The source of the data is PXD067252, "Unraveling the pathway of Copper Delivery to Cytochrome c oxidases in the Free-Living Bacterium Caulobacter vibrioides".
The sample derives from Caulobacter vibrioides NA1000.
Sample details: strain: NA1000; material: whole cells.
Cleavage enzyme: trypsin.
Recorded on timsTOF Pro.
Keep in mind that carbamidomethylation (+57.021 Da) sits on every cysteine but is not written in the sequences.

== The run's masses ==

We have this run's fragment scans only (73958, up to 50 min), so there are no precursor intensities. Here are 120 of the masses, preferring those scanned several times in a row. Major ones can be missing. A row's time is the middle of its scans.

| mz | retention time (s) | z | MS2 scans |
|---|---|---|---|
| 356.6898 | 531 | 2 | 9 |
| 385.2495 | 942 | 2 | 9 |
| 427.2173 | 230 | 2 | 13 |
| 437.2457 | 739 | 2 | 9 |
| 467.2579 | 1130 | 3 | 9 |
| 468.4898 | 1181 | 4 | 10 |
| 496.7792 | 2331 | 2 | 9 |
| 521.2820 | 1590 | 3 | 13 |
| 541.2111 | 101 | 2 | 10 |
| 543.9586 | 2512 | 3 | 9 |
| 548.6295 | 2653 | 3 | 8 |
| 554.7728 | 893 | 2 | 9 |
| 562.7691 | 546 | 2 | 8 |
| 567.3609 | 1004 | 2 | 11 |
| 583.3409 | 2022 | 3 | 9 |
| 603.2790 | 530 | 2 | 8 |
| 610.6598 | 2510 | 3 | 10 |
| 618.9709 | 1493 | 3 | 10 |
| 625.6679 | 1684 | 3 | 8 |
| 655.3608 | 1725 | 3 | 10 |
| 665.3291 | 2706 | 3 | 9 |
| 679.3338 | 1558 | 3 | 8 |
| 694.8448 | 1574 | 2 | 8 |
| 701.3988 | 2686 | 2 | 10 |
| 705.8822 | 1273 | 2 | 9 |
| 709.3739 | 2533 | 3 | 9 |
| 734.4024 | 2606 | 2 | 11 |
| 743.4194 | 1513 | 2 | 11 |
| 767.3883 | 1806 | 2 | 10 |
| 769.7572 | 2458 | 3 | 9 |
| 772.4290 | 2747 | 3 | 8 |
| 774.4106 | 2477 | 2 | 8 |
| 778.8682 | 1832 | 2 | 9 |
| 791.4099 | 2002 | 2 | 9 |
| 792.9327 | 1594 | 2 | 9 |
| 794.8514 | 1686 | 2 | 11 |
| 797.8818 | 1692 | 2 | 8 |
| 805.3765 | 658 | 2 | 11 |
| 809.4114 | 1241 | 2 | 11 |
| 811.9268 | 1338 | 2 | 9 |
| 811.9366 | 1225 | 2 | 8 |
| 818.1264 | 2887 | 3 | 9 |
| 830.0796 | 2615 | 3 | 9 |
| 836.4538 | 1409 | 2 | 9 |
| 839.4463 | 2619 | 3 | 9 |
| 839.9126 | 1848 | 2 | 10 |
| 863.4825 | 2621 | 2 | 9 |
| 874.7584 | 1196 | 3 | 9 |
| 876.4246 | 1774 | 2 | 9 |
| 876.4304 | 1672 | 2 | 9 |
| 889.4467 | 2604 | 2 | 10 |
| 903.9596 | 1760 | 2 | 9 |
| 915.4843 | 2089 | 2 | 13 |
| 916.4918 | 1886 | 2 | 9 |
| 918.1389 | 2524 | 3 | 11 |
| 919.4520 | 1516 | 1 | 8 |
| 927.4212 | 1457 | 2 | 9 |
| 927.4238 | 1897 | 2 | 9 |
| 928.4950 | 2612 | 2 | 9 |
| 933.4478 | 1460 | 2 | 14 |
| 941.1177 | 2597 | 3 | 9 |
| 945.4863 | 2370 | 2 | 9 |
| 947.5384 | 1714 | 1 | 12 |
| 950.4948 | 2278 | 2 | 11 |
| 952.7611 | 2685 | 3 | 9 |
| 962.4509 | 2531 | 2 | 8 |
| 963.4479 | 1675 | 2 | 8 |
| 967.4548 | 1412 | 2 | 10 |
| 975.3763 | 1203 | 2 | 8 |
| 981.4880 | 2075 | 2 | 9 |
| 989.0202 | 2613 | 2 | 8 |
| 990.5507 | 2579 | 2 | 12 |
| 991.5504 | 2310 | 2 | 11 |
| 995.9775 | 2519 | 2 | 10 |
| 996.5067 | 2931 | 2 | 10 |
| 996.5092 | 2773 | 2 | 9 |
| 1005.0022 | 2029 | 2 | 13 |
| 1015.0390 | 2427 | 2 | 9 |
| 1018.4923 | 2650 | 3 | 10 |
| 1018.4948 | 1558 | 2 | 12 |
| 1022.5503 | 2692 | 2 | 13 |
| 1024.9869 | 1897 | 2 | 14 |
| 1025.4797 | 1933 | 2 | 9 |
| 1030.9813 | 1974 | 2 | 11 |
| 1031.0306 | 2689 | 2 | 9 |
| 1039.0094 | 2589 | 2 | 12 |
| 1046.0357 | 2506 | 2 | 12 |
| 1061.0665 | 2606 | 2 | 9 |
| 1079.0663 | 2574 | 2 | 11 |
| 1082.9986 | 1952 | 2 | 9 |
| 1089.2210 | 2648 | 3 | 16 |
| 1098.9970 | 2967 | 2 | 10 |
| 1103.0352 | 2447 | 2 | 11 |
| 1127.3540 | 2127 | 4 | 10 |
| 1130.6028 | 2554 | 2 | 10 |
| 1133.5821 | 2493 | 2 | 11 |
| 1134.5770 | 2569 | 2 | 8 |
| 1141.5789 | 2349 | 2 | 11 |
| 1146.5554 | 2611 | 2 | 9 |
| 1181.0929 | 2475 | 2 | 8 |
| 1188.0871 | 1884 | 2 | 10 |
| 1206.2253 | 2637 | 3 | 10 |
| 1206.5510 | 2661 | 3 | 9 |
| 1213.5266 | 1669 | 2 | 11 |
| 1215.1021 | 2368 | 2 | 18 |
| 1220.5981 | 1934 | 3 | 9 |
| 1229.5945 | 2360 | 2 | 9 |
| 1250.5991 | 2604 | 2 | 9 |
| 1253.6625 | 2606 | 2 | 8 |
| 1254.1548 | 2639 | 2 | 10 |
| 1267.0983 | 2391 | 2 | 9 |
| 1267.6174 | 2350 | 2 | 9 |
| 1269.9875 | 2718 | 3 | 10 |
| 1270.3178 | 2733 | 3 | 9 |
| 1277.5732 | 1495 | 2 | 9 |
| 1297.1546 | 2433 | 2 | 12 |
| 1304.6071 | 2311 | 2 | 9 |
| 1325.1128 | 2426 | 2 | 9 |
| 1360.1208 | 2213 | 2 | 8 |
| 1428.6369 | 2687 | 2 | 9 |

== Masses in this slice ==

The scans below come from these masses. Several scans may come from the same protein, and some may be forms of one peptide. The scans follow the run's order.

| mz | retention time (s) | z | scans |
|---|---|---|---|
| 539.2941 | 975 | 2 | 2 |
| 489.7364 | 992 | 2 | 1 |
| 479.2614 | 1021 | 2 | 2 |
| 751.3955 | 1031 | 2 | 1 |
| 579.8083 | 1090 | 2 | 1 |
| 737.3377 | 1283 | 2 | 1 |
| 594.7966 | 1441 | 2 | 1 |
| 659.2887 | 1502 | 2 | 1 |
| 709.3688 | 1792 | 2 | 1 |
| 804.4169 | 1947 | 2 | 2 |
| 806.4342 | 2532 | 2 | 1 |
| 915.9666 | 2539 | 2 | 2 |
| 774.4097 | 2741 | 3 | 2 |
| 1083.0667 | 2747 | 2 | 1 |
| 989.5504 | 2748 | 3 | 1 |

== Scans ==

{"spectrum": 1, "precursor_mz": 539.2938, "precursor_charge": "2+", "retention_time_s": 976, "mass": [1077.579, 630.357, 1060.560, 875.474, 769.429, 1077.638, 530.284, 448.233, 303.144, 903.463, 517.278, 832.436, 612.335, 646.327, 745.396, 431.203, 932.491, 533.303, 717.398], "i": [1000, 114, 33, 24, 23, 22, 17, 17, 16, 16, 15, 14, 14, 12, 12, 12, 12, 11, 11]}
Proposed sequence: AGYRPTVSAR
How sure: 0.99
Protein: Type I secretion outer membrane protein rsaFb (rsaFb, A0A0H3C7S5)
Annotation: b_4-NH3 = 431.203; b_4 = 448.233; parent-H2O^2 = 530.284; y_5 = 533.303; y_6-H2O = 612.335; y_6 = 630.357; b_6 = 646.327; b_7 = 745.396; y_7-NH3 = 769.429; b_8 = 832.436; a_9 = 875.474; b_9 = 903.463; y_8-NH3 = 932.491; parent = 1077.579

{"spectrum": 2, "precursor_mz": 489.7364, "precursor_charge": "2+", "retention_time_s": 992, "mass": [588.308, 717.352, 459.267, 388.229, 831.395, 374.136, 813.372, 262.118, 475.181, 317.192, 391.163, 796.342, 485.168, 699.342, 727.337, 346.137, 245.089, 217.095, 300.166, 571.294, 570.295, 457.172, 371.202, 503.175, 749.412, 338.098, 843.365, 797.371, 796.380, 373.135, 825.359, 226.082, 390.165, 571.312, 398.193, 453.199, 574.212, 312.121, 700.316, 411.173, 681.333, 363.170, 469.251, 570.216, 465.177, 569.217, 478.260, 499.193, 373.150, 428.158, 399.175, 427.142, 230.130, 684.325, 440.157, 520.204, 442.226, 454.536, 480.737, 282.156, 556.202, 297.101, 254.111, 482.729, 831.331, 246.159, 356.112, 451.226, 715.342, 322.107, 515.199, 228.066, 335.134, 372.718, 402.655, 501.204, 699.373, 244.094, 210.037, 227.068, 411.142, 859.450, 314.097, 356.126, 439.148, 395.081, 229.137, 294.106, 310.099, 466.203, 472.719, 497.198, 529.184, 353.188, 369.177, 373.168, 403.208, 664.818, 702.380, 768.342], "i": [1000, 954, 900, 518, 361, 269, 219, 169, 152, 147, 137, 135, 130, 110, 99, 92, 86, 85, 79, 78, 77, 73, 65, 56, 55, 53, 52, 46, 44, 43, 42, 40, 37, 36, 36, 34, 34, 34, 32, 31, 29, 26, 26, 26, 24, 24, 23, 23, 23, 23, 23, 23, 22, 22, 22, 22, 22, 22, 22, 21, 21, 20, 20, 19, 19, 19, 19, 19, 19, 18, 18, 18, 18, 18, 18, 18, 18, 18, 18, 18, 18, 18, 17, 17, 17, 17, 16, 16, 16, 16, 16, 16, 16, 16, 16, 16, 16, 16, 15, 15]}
Proposed sequence: FNEEAAAAR
How sure: 0.99
Protein: Type I secretion outer membrane protein rsaFb (rsaFb, A0A0H3C7S5)
Annotation: int(NE-H2O) = 226.082; int(NE) = 244.094; b_2-NH3 = 245.089; y_2 = 246.159; b_2 = 262.118; y_3-NH3 = 300.166; y_3 = 317.192; a_3 = 363.170; y_4-NH3 = 371.202; int(NEE) = 373.135; b_3-H2O = 373.150; b_3-NH3 = 374.136; y_4 = 388.229; b_3 = 391.163; y_5 = 459.267; parent-H2O^2 = 480.737; b_4-NH3 = 503.175; b_4 = 520.204; y_6-H2O = 570.295; b_5-NH3 = 574.212; y_6 = 588.308; y_7-H2O = 699.342; y_7-NH3 = 700.316; y_7 = 717.352; y_8-H2O = 813.372; y_8 = 831.395

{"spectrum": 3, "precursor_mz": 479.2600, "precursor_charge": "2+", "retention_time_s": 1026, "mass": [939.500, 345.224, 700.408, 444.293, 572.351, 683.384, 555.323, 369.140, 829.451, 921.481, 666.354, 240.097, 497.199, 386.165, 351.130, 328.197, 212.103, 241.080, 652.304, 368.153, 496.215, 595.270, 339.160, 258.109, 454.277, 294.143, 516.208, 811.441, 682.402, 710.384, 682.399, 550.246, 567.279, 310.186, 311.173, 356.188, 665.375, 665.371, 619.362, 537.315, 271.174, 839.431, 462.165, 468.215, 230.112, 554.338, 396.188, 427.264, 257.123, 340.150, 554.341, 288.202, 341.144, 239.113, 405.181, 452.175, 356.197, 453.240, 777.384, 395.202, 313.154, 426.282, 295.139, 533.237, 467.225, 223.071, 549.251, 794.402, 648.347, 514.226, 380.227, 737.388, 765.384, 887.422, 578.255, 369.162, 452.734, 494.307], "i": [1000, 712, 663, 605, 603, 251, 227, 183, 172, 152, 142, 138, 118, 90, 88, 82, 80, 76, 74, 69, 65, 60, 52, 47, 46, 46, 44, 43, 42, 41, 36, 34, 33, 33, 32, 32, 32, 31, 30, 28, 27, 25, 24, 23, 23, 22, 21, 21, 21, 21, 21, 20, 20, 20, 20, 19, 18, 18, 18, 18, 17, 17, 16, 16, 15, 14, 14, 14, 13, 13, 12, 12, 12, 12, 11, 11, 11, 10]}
Proposed sequence: QEQQVGLR
How sure: 0.99
Protein: Type I secretion outer membrane protein rsaFb (rsaFb, A0A0H3C7S5)
Annotation: a_2 = 230.112; b_2-H2O = 240.097; b_2-NH3 = 241.080; int(QQ) = 257.123; b_2 = 258.109; y_2-NH3 = 271.174; y_2 = 288.202; y_3-NH3 = 328.197; y_3 = 345.224; b_3-H2O = 368.153; b_3-NH3 = 369.140; b_3 = 386.165; y_4-H2O = 426.282; y_4-NH3 = 427.264; y_4 = 444.293; b_4-H2O = 496.215; b_4-NH3 = 497.199; b_4 = 514.226; y_5-NH3 = 555.323; y_5 = 572.351; b_6-H2O = 652.304; y_6-NH3 = 683.384; y_6 = 700.408; b_7-H2O = 765.384; y_7-H2O = 811.441; y_7 = 829.451

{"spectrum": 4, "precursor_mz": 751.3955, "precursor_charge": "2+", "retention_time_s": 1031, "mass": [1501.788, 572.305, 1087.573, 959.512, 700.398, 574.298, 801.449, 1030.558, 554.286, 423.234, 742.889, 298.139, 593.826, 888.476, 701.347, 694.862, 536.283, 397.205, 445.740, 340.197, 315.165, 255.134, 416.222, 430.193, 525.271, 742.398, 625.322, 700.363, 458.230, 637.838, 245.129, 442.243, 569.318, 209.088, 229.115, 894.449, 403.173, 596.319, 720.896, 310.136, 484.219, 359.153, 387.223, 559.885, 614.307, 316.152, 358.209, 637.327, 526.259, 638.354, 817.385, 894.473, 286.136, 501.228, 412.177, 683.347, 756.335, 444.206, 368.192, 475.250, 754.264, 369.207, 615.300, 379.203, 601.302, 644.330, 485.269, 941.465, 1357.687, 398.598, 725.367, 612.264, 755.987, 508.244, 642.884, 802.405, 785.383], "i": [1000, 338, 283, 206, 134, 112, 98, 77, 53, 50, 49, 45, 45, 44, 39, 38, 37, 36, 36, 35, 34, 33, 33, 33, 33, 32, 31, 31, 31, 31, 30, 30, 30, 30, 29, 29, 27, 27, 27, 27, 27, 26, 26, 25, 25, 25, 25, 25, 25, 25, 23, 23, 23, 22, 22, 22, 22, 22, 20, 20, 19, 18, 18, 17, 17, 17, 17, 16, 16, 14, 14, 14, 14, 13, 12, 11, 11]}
Proposed sequence: IDSVGAASTKPPSGSK
How sure: 0.99
Protein: Type I secretion outer membrane protein rsaFb (rsaFb, A0A0H3C7S5)
Annotation: b_2 = 229.115; b_3-H2O = 298.139; int(SVGA) = 315.165; b_3 = 316.152; int(DSVG) = 359.153; b_4-H2O = 397.205; y_5-NH3 = 458.230; y_5 = 475.250; b_6-H2O = 525.271; y_6-H2O = 554.286; y_6 = 572.305; y_13^2 = 593.826; b_7 = 614.307; b_8-H2O = 683.347; y_15^2 = 694.862; y_7 = 700.398; b_8 = 701.347; parent-H2O^2 = 742.398; parent-NH3^2 = 742.889; y_8 = 801.449; b_9 = 802.405; y_9 = 888.476; y_10 = 959.512; y_11 = 1030.558; y_12 = 1087.573; parent = 1501.788

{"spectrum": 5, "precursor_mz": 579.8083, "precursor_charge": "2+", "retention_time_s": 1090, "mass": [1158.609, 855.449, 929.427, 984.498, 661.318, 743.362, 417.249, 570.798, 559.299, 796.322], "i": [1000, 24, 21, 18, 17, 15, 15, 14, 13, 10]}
Proposed sequence: VLERDEIER
How sure: 0.90
Protein: Tyrosine recombinase XerD (xerD, Q9A437)
Annotation: y_3 = 417.249; parent-H2O^2 = 570.798; y_5 = 661.318; b_7 = 855.449; y_7-NH3 = 929.427; b_8 = 984.498; parent = 1158.609

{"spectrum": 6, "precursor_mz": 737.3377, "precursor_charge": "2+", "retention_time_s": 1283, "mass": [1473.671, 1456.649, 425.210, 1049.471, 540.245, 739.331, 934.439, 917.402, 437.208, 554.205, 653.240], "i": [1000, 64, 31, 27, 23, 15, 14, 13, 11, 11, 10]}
Proposed sequence: RSGVGSQFDDYSR
How sure: 0.60
Protein: Type I secretion outer membrane protein rsaFb (rsaFb, A0A0H3C7S5), if the peptide is right
Annotation: y_3 = 425.210; y_4 = 540.245; b_9-NH3 = 917.402; b_9 = 934.439; b_10 = 1049.471; parent = 1473.671

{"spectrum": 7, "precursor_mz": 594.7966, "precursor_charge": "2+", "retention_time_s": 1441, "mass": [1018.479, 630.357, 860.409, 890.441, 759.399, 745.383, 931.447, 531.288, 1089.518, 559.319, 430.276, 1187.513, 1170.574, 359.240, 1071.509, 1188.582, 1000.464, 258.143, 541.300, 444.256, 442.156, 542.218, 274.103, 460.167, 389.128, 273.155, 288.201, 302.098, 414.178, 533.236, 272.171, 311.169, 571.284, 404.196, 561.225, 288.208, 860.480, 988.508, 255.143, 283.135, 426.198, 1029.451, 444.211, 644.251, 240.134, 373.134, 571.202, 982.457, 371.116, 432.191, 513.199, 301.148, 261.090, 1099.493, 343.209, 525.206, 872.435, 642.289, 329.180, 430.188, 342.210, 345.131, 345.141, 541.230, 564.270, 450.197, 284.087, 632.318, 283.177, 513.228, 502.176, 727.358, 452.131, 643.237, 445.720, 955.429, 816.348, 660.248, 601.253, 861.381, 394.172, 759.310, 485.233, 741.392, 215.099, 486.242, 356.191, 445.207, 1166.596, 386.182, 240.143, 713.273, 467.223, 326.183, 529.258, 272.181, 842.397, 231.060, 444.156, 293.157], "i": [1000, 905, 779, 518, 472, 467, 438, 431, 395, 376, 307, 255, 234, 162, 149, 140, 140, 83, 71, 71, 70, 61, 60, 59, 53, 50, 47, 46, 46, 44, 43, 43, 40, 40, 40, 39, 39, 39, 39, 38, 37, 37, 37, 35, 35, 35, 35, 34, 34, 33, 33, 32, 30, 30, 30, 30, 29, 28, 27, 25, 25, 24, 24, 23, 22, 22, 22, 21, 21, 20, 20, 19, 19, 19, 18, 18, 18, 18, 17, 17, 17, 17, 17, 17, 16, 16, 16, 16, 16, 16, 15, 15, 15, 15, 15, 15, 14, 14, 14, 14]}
Proposed sequence: VASADDAEAALR
How sure: 0.99
Protein: Ribosomal RNA small subunit methyltransferase I (rsmI, A0A0H3C5A7)
Annotation: int(DD) = 231.060; b_3-H2O = 240.134; b_3 = 258.143; int(SAD) = 274.103; y_2 = 288.201; int(ADD) = 302.098; b_4-H2O = 311.169; b_4 = 329.180; y_3-NH3 = 342.210; int(ASAD) = 345.141; y_3 = 359.240; int(ADDA) = 373.134; int(SADD) = 389.128; b_5-H2O = 426.198; y_4 = 430.276; b_5 = 444.211; y_5 = 559.319; y_6 = 630.357; y_7 = 745.383; b_8 = 759.310; y_8-H2O = 842.397; y_8 = 860.409; y_9 = 931.447; y_10-H2O = 1000.464; y_10 = 1018.479; y_11-H2O = 1071.509; y_11 = 1089.518; parent = 1188.582
Probably mixed in: GGSVMEVSTAPR (2+, m/z 595.79): y_2 = 272.171; b_4 = 301.148; y_3 = 343.209; b_5 = 432.191; y_4 = 444.256; y_5 = 531.288; y_7 = 759.399; y_8 = 890.441

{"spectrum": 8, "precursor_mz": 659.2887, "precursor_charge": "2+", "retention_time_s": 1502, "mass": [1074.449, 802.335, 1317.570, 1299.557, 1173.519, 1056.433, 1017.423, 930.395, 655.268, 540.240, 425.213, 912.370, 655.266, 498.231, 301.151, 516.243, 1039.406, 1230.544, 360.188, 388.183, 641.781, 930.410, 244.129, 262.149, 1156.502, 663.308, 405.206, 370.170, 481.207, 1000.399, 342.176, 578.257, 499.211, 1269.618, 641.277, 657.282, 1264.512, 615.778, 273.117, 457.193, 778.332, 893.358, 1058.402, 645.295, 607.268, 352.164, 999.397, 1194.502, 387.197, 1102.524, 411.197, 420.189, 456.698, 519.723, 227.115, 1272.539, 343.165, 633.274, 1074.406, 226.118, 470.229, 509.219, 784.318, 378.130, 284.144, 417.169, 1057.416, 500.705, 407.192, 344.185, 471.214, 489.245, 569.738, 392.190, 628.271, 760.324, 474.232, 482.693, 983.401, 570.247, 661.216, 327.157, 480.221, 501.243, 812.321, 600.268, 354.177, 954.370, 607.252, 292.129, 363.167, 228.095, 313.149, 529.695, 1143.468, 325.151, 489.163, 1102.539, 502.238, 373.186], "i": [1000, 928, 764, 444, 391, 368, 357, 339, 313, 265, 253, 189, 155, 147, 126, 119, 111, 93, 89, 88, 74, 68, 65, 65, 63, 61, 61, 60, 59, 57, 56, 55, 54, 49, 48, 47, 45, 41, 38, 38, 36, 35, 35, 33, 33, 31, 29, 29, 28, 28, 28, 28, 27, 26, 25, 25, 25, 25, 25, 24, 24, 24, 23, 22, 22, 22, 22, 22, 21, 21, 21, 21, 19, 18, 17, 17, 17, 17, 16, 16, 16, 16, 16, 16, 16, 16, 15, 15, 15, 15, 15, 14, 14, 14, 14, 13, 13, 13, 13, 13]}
Proposed sequence: SGVGSQFDDYSR
How sure: 0.99
Protein: Type I secretion outer membrane protein rsaFb (rsaFb, A0A0H3C7S5)
Annotation: b_3-H2O = 226.118; b_3 = 244.129; y_2 = 262.149; int(GSQ) = 273.117; b_4 = 301.151; a_5 = 360.188; int(SQF) = 363.167; b_5-H2O = 370.170; int(FDD) = 378.130; b_5 = 388.183; int(GSQF) = 420.189; y_3 = 425.213; y_7-H2O^2 = 456.698; y_7-NH3^2 = 457.193; b_6-H2O = 498.231; b_6-NH3 = 499.211; y_8-NH3^2 = 500.705; y_8^2 = 509.219; b_6 = 516.243; y_4 = 540.240; y_10-H2O^2 = 578.257; y_11-NH3^2 = 607.252; y_11^2 = 615.778; b_7-H2O = 645.295; y_5 = 655.268; b_7 = 663.308; b_8-H2O = 760.324; b_8 = 778.332; y_6-H2O = 784.318; y_6 = 802.335; b_9 = 893.358; y_7-H2O = 912.370; y_7 = 930.395; y_8-NH3 = 1000.399; y_8 = 1017.423; b_10-NH3 = 1039.406; b_10 = 1056.433; y_9-NH3 = 1057.416; y_9 = 1074.449; b_11 = 1143.468; y_10-NH3 = 1156.502; y_10 = 1173.519; y_11 = 1230.544; parent = 1317.570

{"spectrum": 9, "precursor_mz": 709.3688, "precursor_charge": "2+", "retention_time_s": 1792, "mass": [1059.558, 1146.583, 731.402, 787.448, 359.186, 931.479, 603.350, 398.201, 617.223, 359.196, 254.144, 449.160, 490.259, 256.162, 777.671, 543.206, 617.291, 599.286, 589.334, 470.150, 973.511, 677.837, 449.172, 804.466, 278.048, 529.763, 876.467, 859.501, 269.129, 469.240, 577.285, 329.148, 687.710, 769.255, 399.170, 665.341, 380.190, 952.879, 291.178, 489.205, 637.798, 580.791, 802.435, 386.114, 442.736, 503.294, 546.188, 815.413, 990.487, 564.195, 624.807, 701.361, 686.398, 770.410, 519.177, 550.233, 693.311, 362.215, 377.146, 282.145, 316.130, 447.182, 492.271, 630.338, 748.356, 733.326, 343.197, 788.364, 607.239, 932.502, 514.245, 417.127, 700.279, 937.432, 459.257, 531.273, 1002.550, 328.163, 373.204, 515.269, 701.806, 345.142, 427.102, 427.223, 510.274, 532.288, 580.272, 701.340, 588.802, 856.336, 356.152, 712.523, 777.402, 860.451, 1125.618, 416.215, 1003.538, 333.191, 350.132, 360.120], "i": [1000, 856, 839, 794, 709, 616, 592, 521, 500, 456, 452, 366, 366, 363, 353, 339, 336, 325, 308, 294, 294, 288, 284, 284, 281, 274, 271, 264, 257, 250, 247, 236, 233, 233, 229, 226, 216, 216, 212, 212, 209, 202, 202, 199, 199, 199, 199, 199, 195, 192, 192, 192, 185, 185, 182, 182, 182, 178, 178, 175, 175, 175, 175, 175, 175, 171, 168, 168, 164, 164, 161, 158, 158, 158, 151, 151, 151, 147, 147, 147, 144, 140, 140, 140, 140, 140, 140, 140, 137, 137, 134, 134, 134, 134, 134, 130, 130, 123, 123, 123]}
Proposed sequence: ASLSGAQ[+0.9840]AQLEVSR
How sure: 0.98
Protein: Type I secretion outer membrane protein rsaFb (rsaFb, A0A0H3C7S5)
Annotation: int(Q[+0.9840]AQ) = 329.148; int(SGAQ[+0.9840]) = 345.142; b_4 = 359.196; b_5-H2O = 398.201; b_5 = 416.215; b_6-H2O = 469.240; y_4 = 490.259; y_5 = 603.350; y_12^2 = 630.338; y_13-NH3^2 = 665.341; y_6 = 731.402; y_7 = 802.435; y_8 = 931.479; y_10 = 1059.558; y_11 = 1146.583

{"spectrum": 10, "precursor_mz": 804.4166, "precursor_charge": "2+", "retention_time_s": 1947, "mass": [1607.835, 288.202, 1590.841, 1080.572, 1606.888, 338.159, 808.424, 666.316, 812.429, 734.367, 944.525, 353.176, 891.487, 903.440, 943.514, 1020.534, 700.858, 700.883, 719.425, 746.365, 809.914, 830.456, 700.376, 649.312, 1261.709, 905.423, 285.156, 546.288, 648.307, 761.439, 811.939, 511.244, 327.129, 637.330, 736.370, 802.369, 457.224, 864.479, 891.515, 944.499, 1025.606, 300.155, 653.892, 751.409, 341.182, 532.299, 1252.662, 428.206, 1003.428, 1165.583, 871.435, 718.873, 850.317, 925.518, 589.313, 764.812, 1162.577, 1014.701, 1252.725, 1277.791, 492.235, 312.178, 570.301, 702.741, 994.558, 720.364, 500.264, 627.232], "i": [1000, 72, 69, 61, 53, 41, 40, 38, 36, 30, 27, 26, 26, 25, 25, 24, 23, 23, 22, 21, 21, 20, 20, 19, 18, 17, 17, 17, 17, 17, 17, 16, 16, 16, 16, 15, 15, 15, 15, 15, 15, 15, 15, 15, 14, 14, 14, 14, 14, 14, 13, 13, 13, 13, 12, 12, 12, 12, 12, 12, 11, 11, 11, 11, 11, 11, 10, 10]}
Proposed sequence: HAFATHLLEGGADLR
How sure: 0.90
Protein: Tyrosine recombinase XerD (xerD, Q9A437)
Annotation: y_2 = 288.202; b_3-H2O = 338.159; y_6-H2O = 570.301; y_13^2 = 700.376; y_13^2 13C = 700.883; y_8-H2O = 812.429; b_8 = 891.487; y_9-H2O = 925.518; y_9 = 943.514; y_9 13C = 944.525; b_9 = 1020.534; y_10 = 1080.572; y_12 = 1252.662; parent = 1607.835

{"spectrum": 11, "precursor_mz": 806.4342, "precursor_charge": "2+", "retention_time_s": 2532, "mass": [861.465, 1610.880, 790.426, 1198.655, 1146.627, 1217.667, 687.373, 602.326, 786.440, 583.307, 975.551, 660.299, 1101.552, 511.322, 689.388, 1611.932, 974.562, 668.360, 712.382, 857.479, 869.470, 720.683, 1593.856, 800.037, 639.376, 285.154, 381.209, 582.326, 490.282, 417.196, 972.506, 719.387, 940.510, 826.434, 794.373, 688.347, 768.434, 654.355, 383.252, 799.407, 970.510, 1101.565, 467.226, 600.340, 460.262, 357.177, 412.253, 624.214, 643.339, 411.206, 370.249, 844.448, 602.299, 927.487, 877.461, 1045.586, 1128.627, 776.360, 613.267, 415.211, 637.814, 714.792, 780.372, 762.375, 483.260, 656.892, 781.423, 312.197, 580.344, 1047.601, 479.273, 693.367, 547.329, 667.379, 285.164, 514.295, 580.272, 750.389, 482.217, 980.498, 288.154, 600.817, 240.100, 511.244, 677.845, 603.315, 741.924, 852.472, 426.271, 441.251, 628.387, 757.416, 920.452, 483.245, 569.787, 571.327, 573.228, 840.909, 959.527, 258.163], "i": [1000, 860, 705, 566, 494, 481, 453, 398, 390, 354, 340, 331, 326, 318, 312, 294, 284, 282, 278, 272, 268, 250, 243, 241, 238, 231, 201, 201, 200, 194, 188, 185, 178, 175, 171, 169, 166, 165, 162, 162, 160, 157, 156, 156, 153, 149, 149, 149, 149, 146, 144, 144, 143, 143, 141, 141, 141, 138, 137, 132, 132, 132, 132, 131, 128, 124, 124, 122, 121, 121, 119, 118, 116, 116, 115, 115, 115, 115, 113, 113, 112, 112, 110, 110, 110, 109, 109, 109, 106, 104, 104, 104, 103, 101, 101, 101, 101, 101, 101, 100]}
Proposed sequence: VGQLLEDAAIAAGIDR
How sure: 0.90
Protein: Tyrosine recombinase XerD (xerD, Q9A437)
Annotation: b_3 = 285.154; b_4-NH3 = 381.209; b_5 = 511.322; y_6 = 602.326; y_14-H2O^2 = 719.387; y_8-H2O = 768.434; y_8 = 786.440; b_8 = 826.434; y_9 = 857.479; y_10 = 972.506; y_11 = 1101.552
Probably mixed in: SSVTAGALVTANQATALATVQDLSK (3+, m/z 806.43): y_7 = 790.426; y_8 = 861.465; y_10 = 1045.586; y_11 = 1146.627; y_12 = 1217.667

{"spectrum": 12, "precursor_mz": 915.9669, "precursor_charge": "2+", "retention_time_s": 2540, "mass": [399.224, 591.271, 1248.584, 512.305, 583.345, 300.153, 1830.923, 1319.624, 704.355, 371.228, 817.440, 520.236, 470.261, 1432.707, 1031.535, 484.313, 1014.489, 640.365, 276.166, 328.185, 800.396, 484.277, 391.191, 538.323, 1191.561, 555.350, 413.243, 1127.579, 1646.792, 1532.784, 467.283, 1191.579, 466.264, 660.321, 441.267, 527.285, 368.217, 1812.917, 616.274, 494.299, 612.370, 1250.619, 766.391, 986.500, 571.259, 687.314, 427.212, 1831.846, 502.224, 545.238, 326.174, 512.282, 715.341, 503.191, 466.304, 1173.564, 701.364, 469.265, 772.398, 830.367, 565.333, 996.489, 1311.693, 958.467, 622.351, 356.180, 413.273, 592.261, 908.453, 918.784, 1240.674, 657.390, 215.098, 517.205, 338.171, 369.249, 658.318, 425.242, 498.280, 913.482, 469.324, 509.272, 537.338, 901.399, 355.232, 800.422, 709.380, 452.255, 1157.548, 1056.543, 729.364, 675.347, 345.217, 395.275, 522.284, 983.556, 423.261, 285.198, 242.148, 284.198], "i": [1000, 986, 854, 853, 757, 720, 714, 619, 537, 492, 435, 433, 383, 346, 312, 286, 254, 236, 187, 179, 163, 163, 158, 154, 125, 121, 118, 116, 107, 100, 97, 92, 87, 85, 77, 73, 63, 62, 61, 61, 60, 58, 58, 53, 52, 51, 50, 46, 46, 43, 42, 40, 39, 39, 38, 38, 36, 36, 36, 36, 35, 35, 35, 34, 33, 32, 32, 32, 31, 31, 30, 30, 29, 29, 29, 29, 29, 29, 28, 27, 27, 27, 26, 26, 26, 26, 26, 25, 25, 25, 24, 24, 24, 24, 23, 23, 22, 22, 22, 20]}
Proposed sequence: ALDVLAGCDVLLAEDTR
How sure: 0.99
Protein: Ribosomal RNA small subunit methyltransferase I (rsmI, A0A0H3C5A7)
Annotation: int(LAG) = 242.148; y_2 = 276.166; int(VLA) = 284.198; b_3 = 300.153; int(LDV) = 328.185; a_4 = 371.228; y_3 = 391.191; b_4 = 399.224; int(LDVL) = 441.267; a_5 = 484.313; b_5-H2O = 494.299; y_4-H2O = 502.224; b_5 = 512.305; y_4 = 520.236; a_6 = 555.350; b_6-H2O = 565.333; b_6 = 583.345; y_5 = 591.271; a_7 = 612.370; b_7-H2O = 622.351; b_7 = 640.365; y_12^2 = 660.321; y_6 = 704.355; y_14^2 = 766.391; a_8 = 772.398; b_8 = 800.396; y_7 = 817.440; a_10 = 986.500; b_10 = 1014.489; y_9 = 1031.535; b_11 = 1127.579; y_10-H2O = 1173.564; y_10 = 1191.561; y_11 = 1248.584; b_13 = 1311.693; y_12 = 1319.624; y_13 = 1432.707; y_15 = 1646.792; parent = 1830.923

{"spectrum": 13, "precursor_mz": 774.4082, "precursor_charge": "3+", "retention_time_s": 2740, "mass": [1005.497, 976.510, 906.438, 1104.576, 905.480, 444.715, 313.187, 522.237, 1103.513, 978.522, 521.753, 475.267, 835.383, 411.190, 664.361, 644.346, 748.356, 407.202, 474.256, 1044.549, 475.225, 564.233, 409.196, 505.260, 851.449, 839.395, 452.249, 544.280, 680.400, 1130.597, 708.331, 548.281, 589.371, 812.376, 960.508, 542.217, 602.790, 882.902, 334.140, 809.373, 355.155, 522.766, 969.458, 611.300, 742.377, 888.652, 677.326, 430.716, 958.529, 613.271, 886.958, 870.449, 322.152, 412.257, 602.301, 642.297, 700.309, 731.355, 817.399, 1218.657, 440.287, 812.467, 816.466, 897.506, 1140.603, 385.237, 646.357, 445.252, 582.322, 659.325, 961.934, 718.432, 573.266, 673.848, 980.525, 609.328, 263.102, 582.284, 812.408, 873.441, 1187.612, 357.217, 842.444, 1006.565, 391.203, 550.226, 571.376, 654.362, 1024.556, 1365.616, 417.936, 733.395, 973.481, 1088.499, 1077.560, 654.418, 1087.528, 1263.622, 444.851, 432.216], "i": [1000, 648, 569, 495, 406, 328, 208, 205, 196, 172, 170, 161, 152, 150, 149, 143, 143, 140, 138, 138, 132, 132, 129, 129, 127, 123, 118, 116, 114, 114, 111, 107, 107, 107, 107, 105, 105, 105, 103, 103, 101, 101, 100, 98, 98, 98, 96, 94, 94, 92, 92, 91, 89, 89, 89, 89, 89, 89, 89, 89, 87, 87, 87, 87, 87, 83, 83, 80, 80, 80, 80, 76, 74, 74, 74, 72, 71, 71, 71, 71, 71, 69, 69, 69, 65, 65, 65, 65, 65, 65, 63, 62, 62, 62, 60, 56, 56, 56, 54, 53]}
Proposed sequence: RDEYLASAVVLQAMGQLEVTK
How sure: 0.99
Protein: Type I secretion outer membrane protein rsaFb (rsaFb, A0A0H3C7S5)
Annotation: int(LQA) = 313.187; b_7-H2O^2 = 409.196; int(VLQA) = 412.257; int(VVLQ) = 440.287; b_8-H2O^2 = 444.715; b_10-NH3^2 = 544.280; b_4 = 564.233; b_11^2 = 609.328; b_5-H2O = 659.325; b_12-H2O^2 = 664.361; b_5 = 677.326; b_6 = 748.356; b_7-H2O = 817.399; b_7 = 835.383; y_8 = 905.480; b_8 = 906.438; y_9 = 976.510; b_9 = 1005.497; b_10-NH3 = 1087.528; b_10 = 1104.576

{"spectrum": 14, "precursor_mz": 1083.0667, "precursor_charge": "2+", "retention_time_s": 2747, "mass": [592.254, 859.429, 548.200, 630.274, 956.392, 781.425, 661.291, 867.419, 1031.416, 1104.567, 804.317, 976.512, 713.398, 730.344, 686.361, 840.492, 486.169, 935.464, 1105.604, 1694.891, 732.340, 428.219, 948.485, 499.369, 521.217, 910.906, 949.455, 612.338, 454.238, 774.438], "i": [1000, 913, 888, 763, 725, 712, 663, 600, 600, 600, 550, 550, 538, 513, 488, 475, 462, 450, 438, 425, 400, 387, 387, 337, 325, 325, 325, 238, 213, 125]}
Proposed sequence: DEYLASAVVLQAMGQLEVTK
How sure: 0.90
Protein: Type I secretion outer membrane protein rsaFb (rsaFb, A0A0H3C7S5)
Annotation: b_4 = 521.217; b_5 = 592.254; b_6-H2O = 661.291; y_7 = 774.438; b_9 = 948.485; y_9 = 976.512; y_10 = 1104.567

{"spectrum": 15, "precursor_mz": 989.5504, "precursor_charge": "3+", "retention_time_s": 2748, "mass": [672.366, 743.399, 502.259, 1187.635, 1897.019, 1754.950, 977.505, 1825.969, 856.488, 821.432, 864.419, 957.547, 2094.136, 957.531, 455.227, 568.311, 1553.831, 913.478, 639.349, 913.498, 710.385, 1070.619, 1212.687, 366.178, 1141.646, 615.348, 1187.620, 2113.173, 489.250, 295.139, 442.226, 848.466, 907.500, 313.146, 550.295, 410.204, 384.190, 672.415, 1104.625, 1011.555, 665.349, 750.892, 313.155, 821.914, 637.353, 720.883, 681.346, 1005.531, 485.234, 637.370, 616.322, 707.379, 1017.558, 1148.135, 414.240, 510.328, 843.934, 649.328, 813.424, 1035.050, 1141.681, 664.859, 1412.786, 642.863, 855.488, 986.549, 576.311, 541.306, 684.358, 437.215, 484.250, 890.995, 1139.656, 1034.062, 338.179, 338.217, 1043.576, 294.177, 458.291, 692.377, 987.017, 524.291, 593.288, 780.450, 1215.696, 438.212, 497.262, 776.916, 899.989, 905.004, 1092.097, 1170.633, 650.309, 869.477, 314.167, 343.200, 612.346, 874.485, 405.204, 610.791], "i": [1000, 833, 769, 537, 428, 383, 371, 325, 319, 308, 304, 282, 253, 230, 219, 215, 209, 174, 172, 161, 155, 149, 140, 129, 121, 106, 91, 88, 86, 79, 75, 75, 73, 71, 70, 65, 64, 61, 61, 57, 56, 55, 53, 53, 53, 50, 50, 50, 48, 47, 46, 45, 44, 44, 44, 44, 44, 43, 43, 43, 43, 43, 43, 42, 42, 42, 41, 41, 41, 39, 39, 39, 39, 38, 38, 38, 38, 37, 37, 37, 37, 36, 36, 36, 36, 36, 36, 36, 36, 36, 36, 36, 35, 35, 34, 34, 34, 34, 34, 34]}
Proposed sequence: EAIAAGHDVIPIPGASAALAALTLAGLPTER
How sure: 0.95
Protein: Ribosomal RNA small subunit methyltransferase I (rsmI, A0A0H3C5A7)
Annotation: b_3 = 314.167; int(PGASA) = 384.190; y_3 = 405.204; y_4-H2O = 484.250; y_4-NH3 = 485.234; b_10^2 = 489.250; y_4 = 502.259; y_5 = 615.348; b_13^2 = 642.863; y_6 = 672.366; y_7 = 743.399; b_17-H2O^2 = 776.916; b_18^2 = 821.432; y_8 = 856.488; b_9 = 864.419; b_20^2 = 913.498; y_9 = 957.531; b_10 = 977.505; y_21-H2O^2 = 986.549; y_10 = 1070.619; y_11 = 1141.646; b_25^2 = 1148.135; b_12 = 1187.635; y_12 = 1212.687; b_19 = 1754.950; b_20 = 1825.969; b_21 = 1897.019

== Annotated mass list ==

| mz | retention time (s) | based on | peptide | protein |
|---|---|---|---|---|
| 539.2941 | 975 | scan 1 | AGYRPTVSAR | rsaFb |
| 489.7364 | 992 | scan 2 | FNEEAAAAR | rsaFb |
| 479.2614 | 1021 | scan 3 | QEQQVGLR | rsaFb |
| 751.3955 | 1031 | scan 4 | IDSVGAASTKPPSGSK | rsaFb |
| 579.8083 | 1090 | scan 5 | VLERDEIER | xerD |
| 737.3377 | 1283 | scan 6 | RSGVGSQFDDYSR (uncertain) | rsaFb, if the peptide is right |
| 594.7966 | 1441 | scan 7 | VASADDAEAALR | rsmI |
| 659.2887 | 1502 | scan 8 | SGVGSQFDDYSR | rsaFb |
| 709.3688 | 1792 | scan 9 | ASLSGAQ[+0.9840]AQLEVSR | rsaFb |
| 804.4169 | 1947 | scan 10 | HAFATHLLEGGADLR | xerD |
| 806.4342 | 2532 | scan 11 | VGQLLEDAAIAAGIDR | xerD |
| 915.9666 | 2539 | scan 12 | ALDVLAGCDVLLAEDTR | rsmI |
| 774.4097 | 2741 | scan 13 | RDEYLASAVVLQAMGQLEVTK | rsaFb |
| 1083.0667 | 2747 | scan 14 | DEYLASAVVLQAMGQLEVTK | rsaFb |
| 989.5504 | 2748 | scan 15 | EAIAAGHDVIPIPGASAALAALTLAGLPTER | rsmI |

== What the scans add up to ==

- Scans 1, 2, 3, 4, 8, 9, 13 and 14: 8 peptides of Type I secretion outer membrane protein rsaFb (rsaFb, A0A0H3C7S5). These scans cover residues 199-212, 259-267, 273-282, 293-304, 384-391, 415-435 and 468-483 of its 483 residues. Scan 6 may belong here too.
- Scans 5, 10 and 11: 3 peptides of Tyrosine recombinase XerD (xerD, Q9A437). These scans cover residues 112-120, 226-241 and 251-265 of its 305 residues.
- Scans 7, 12 and 15: 3 peptides of Ribosomal RNA small subunit methyltransferase I (rsmI, A0A0H3C5A7). These scans cover residues 36-52, 113-143 and 242-253 of its 290 residues.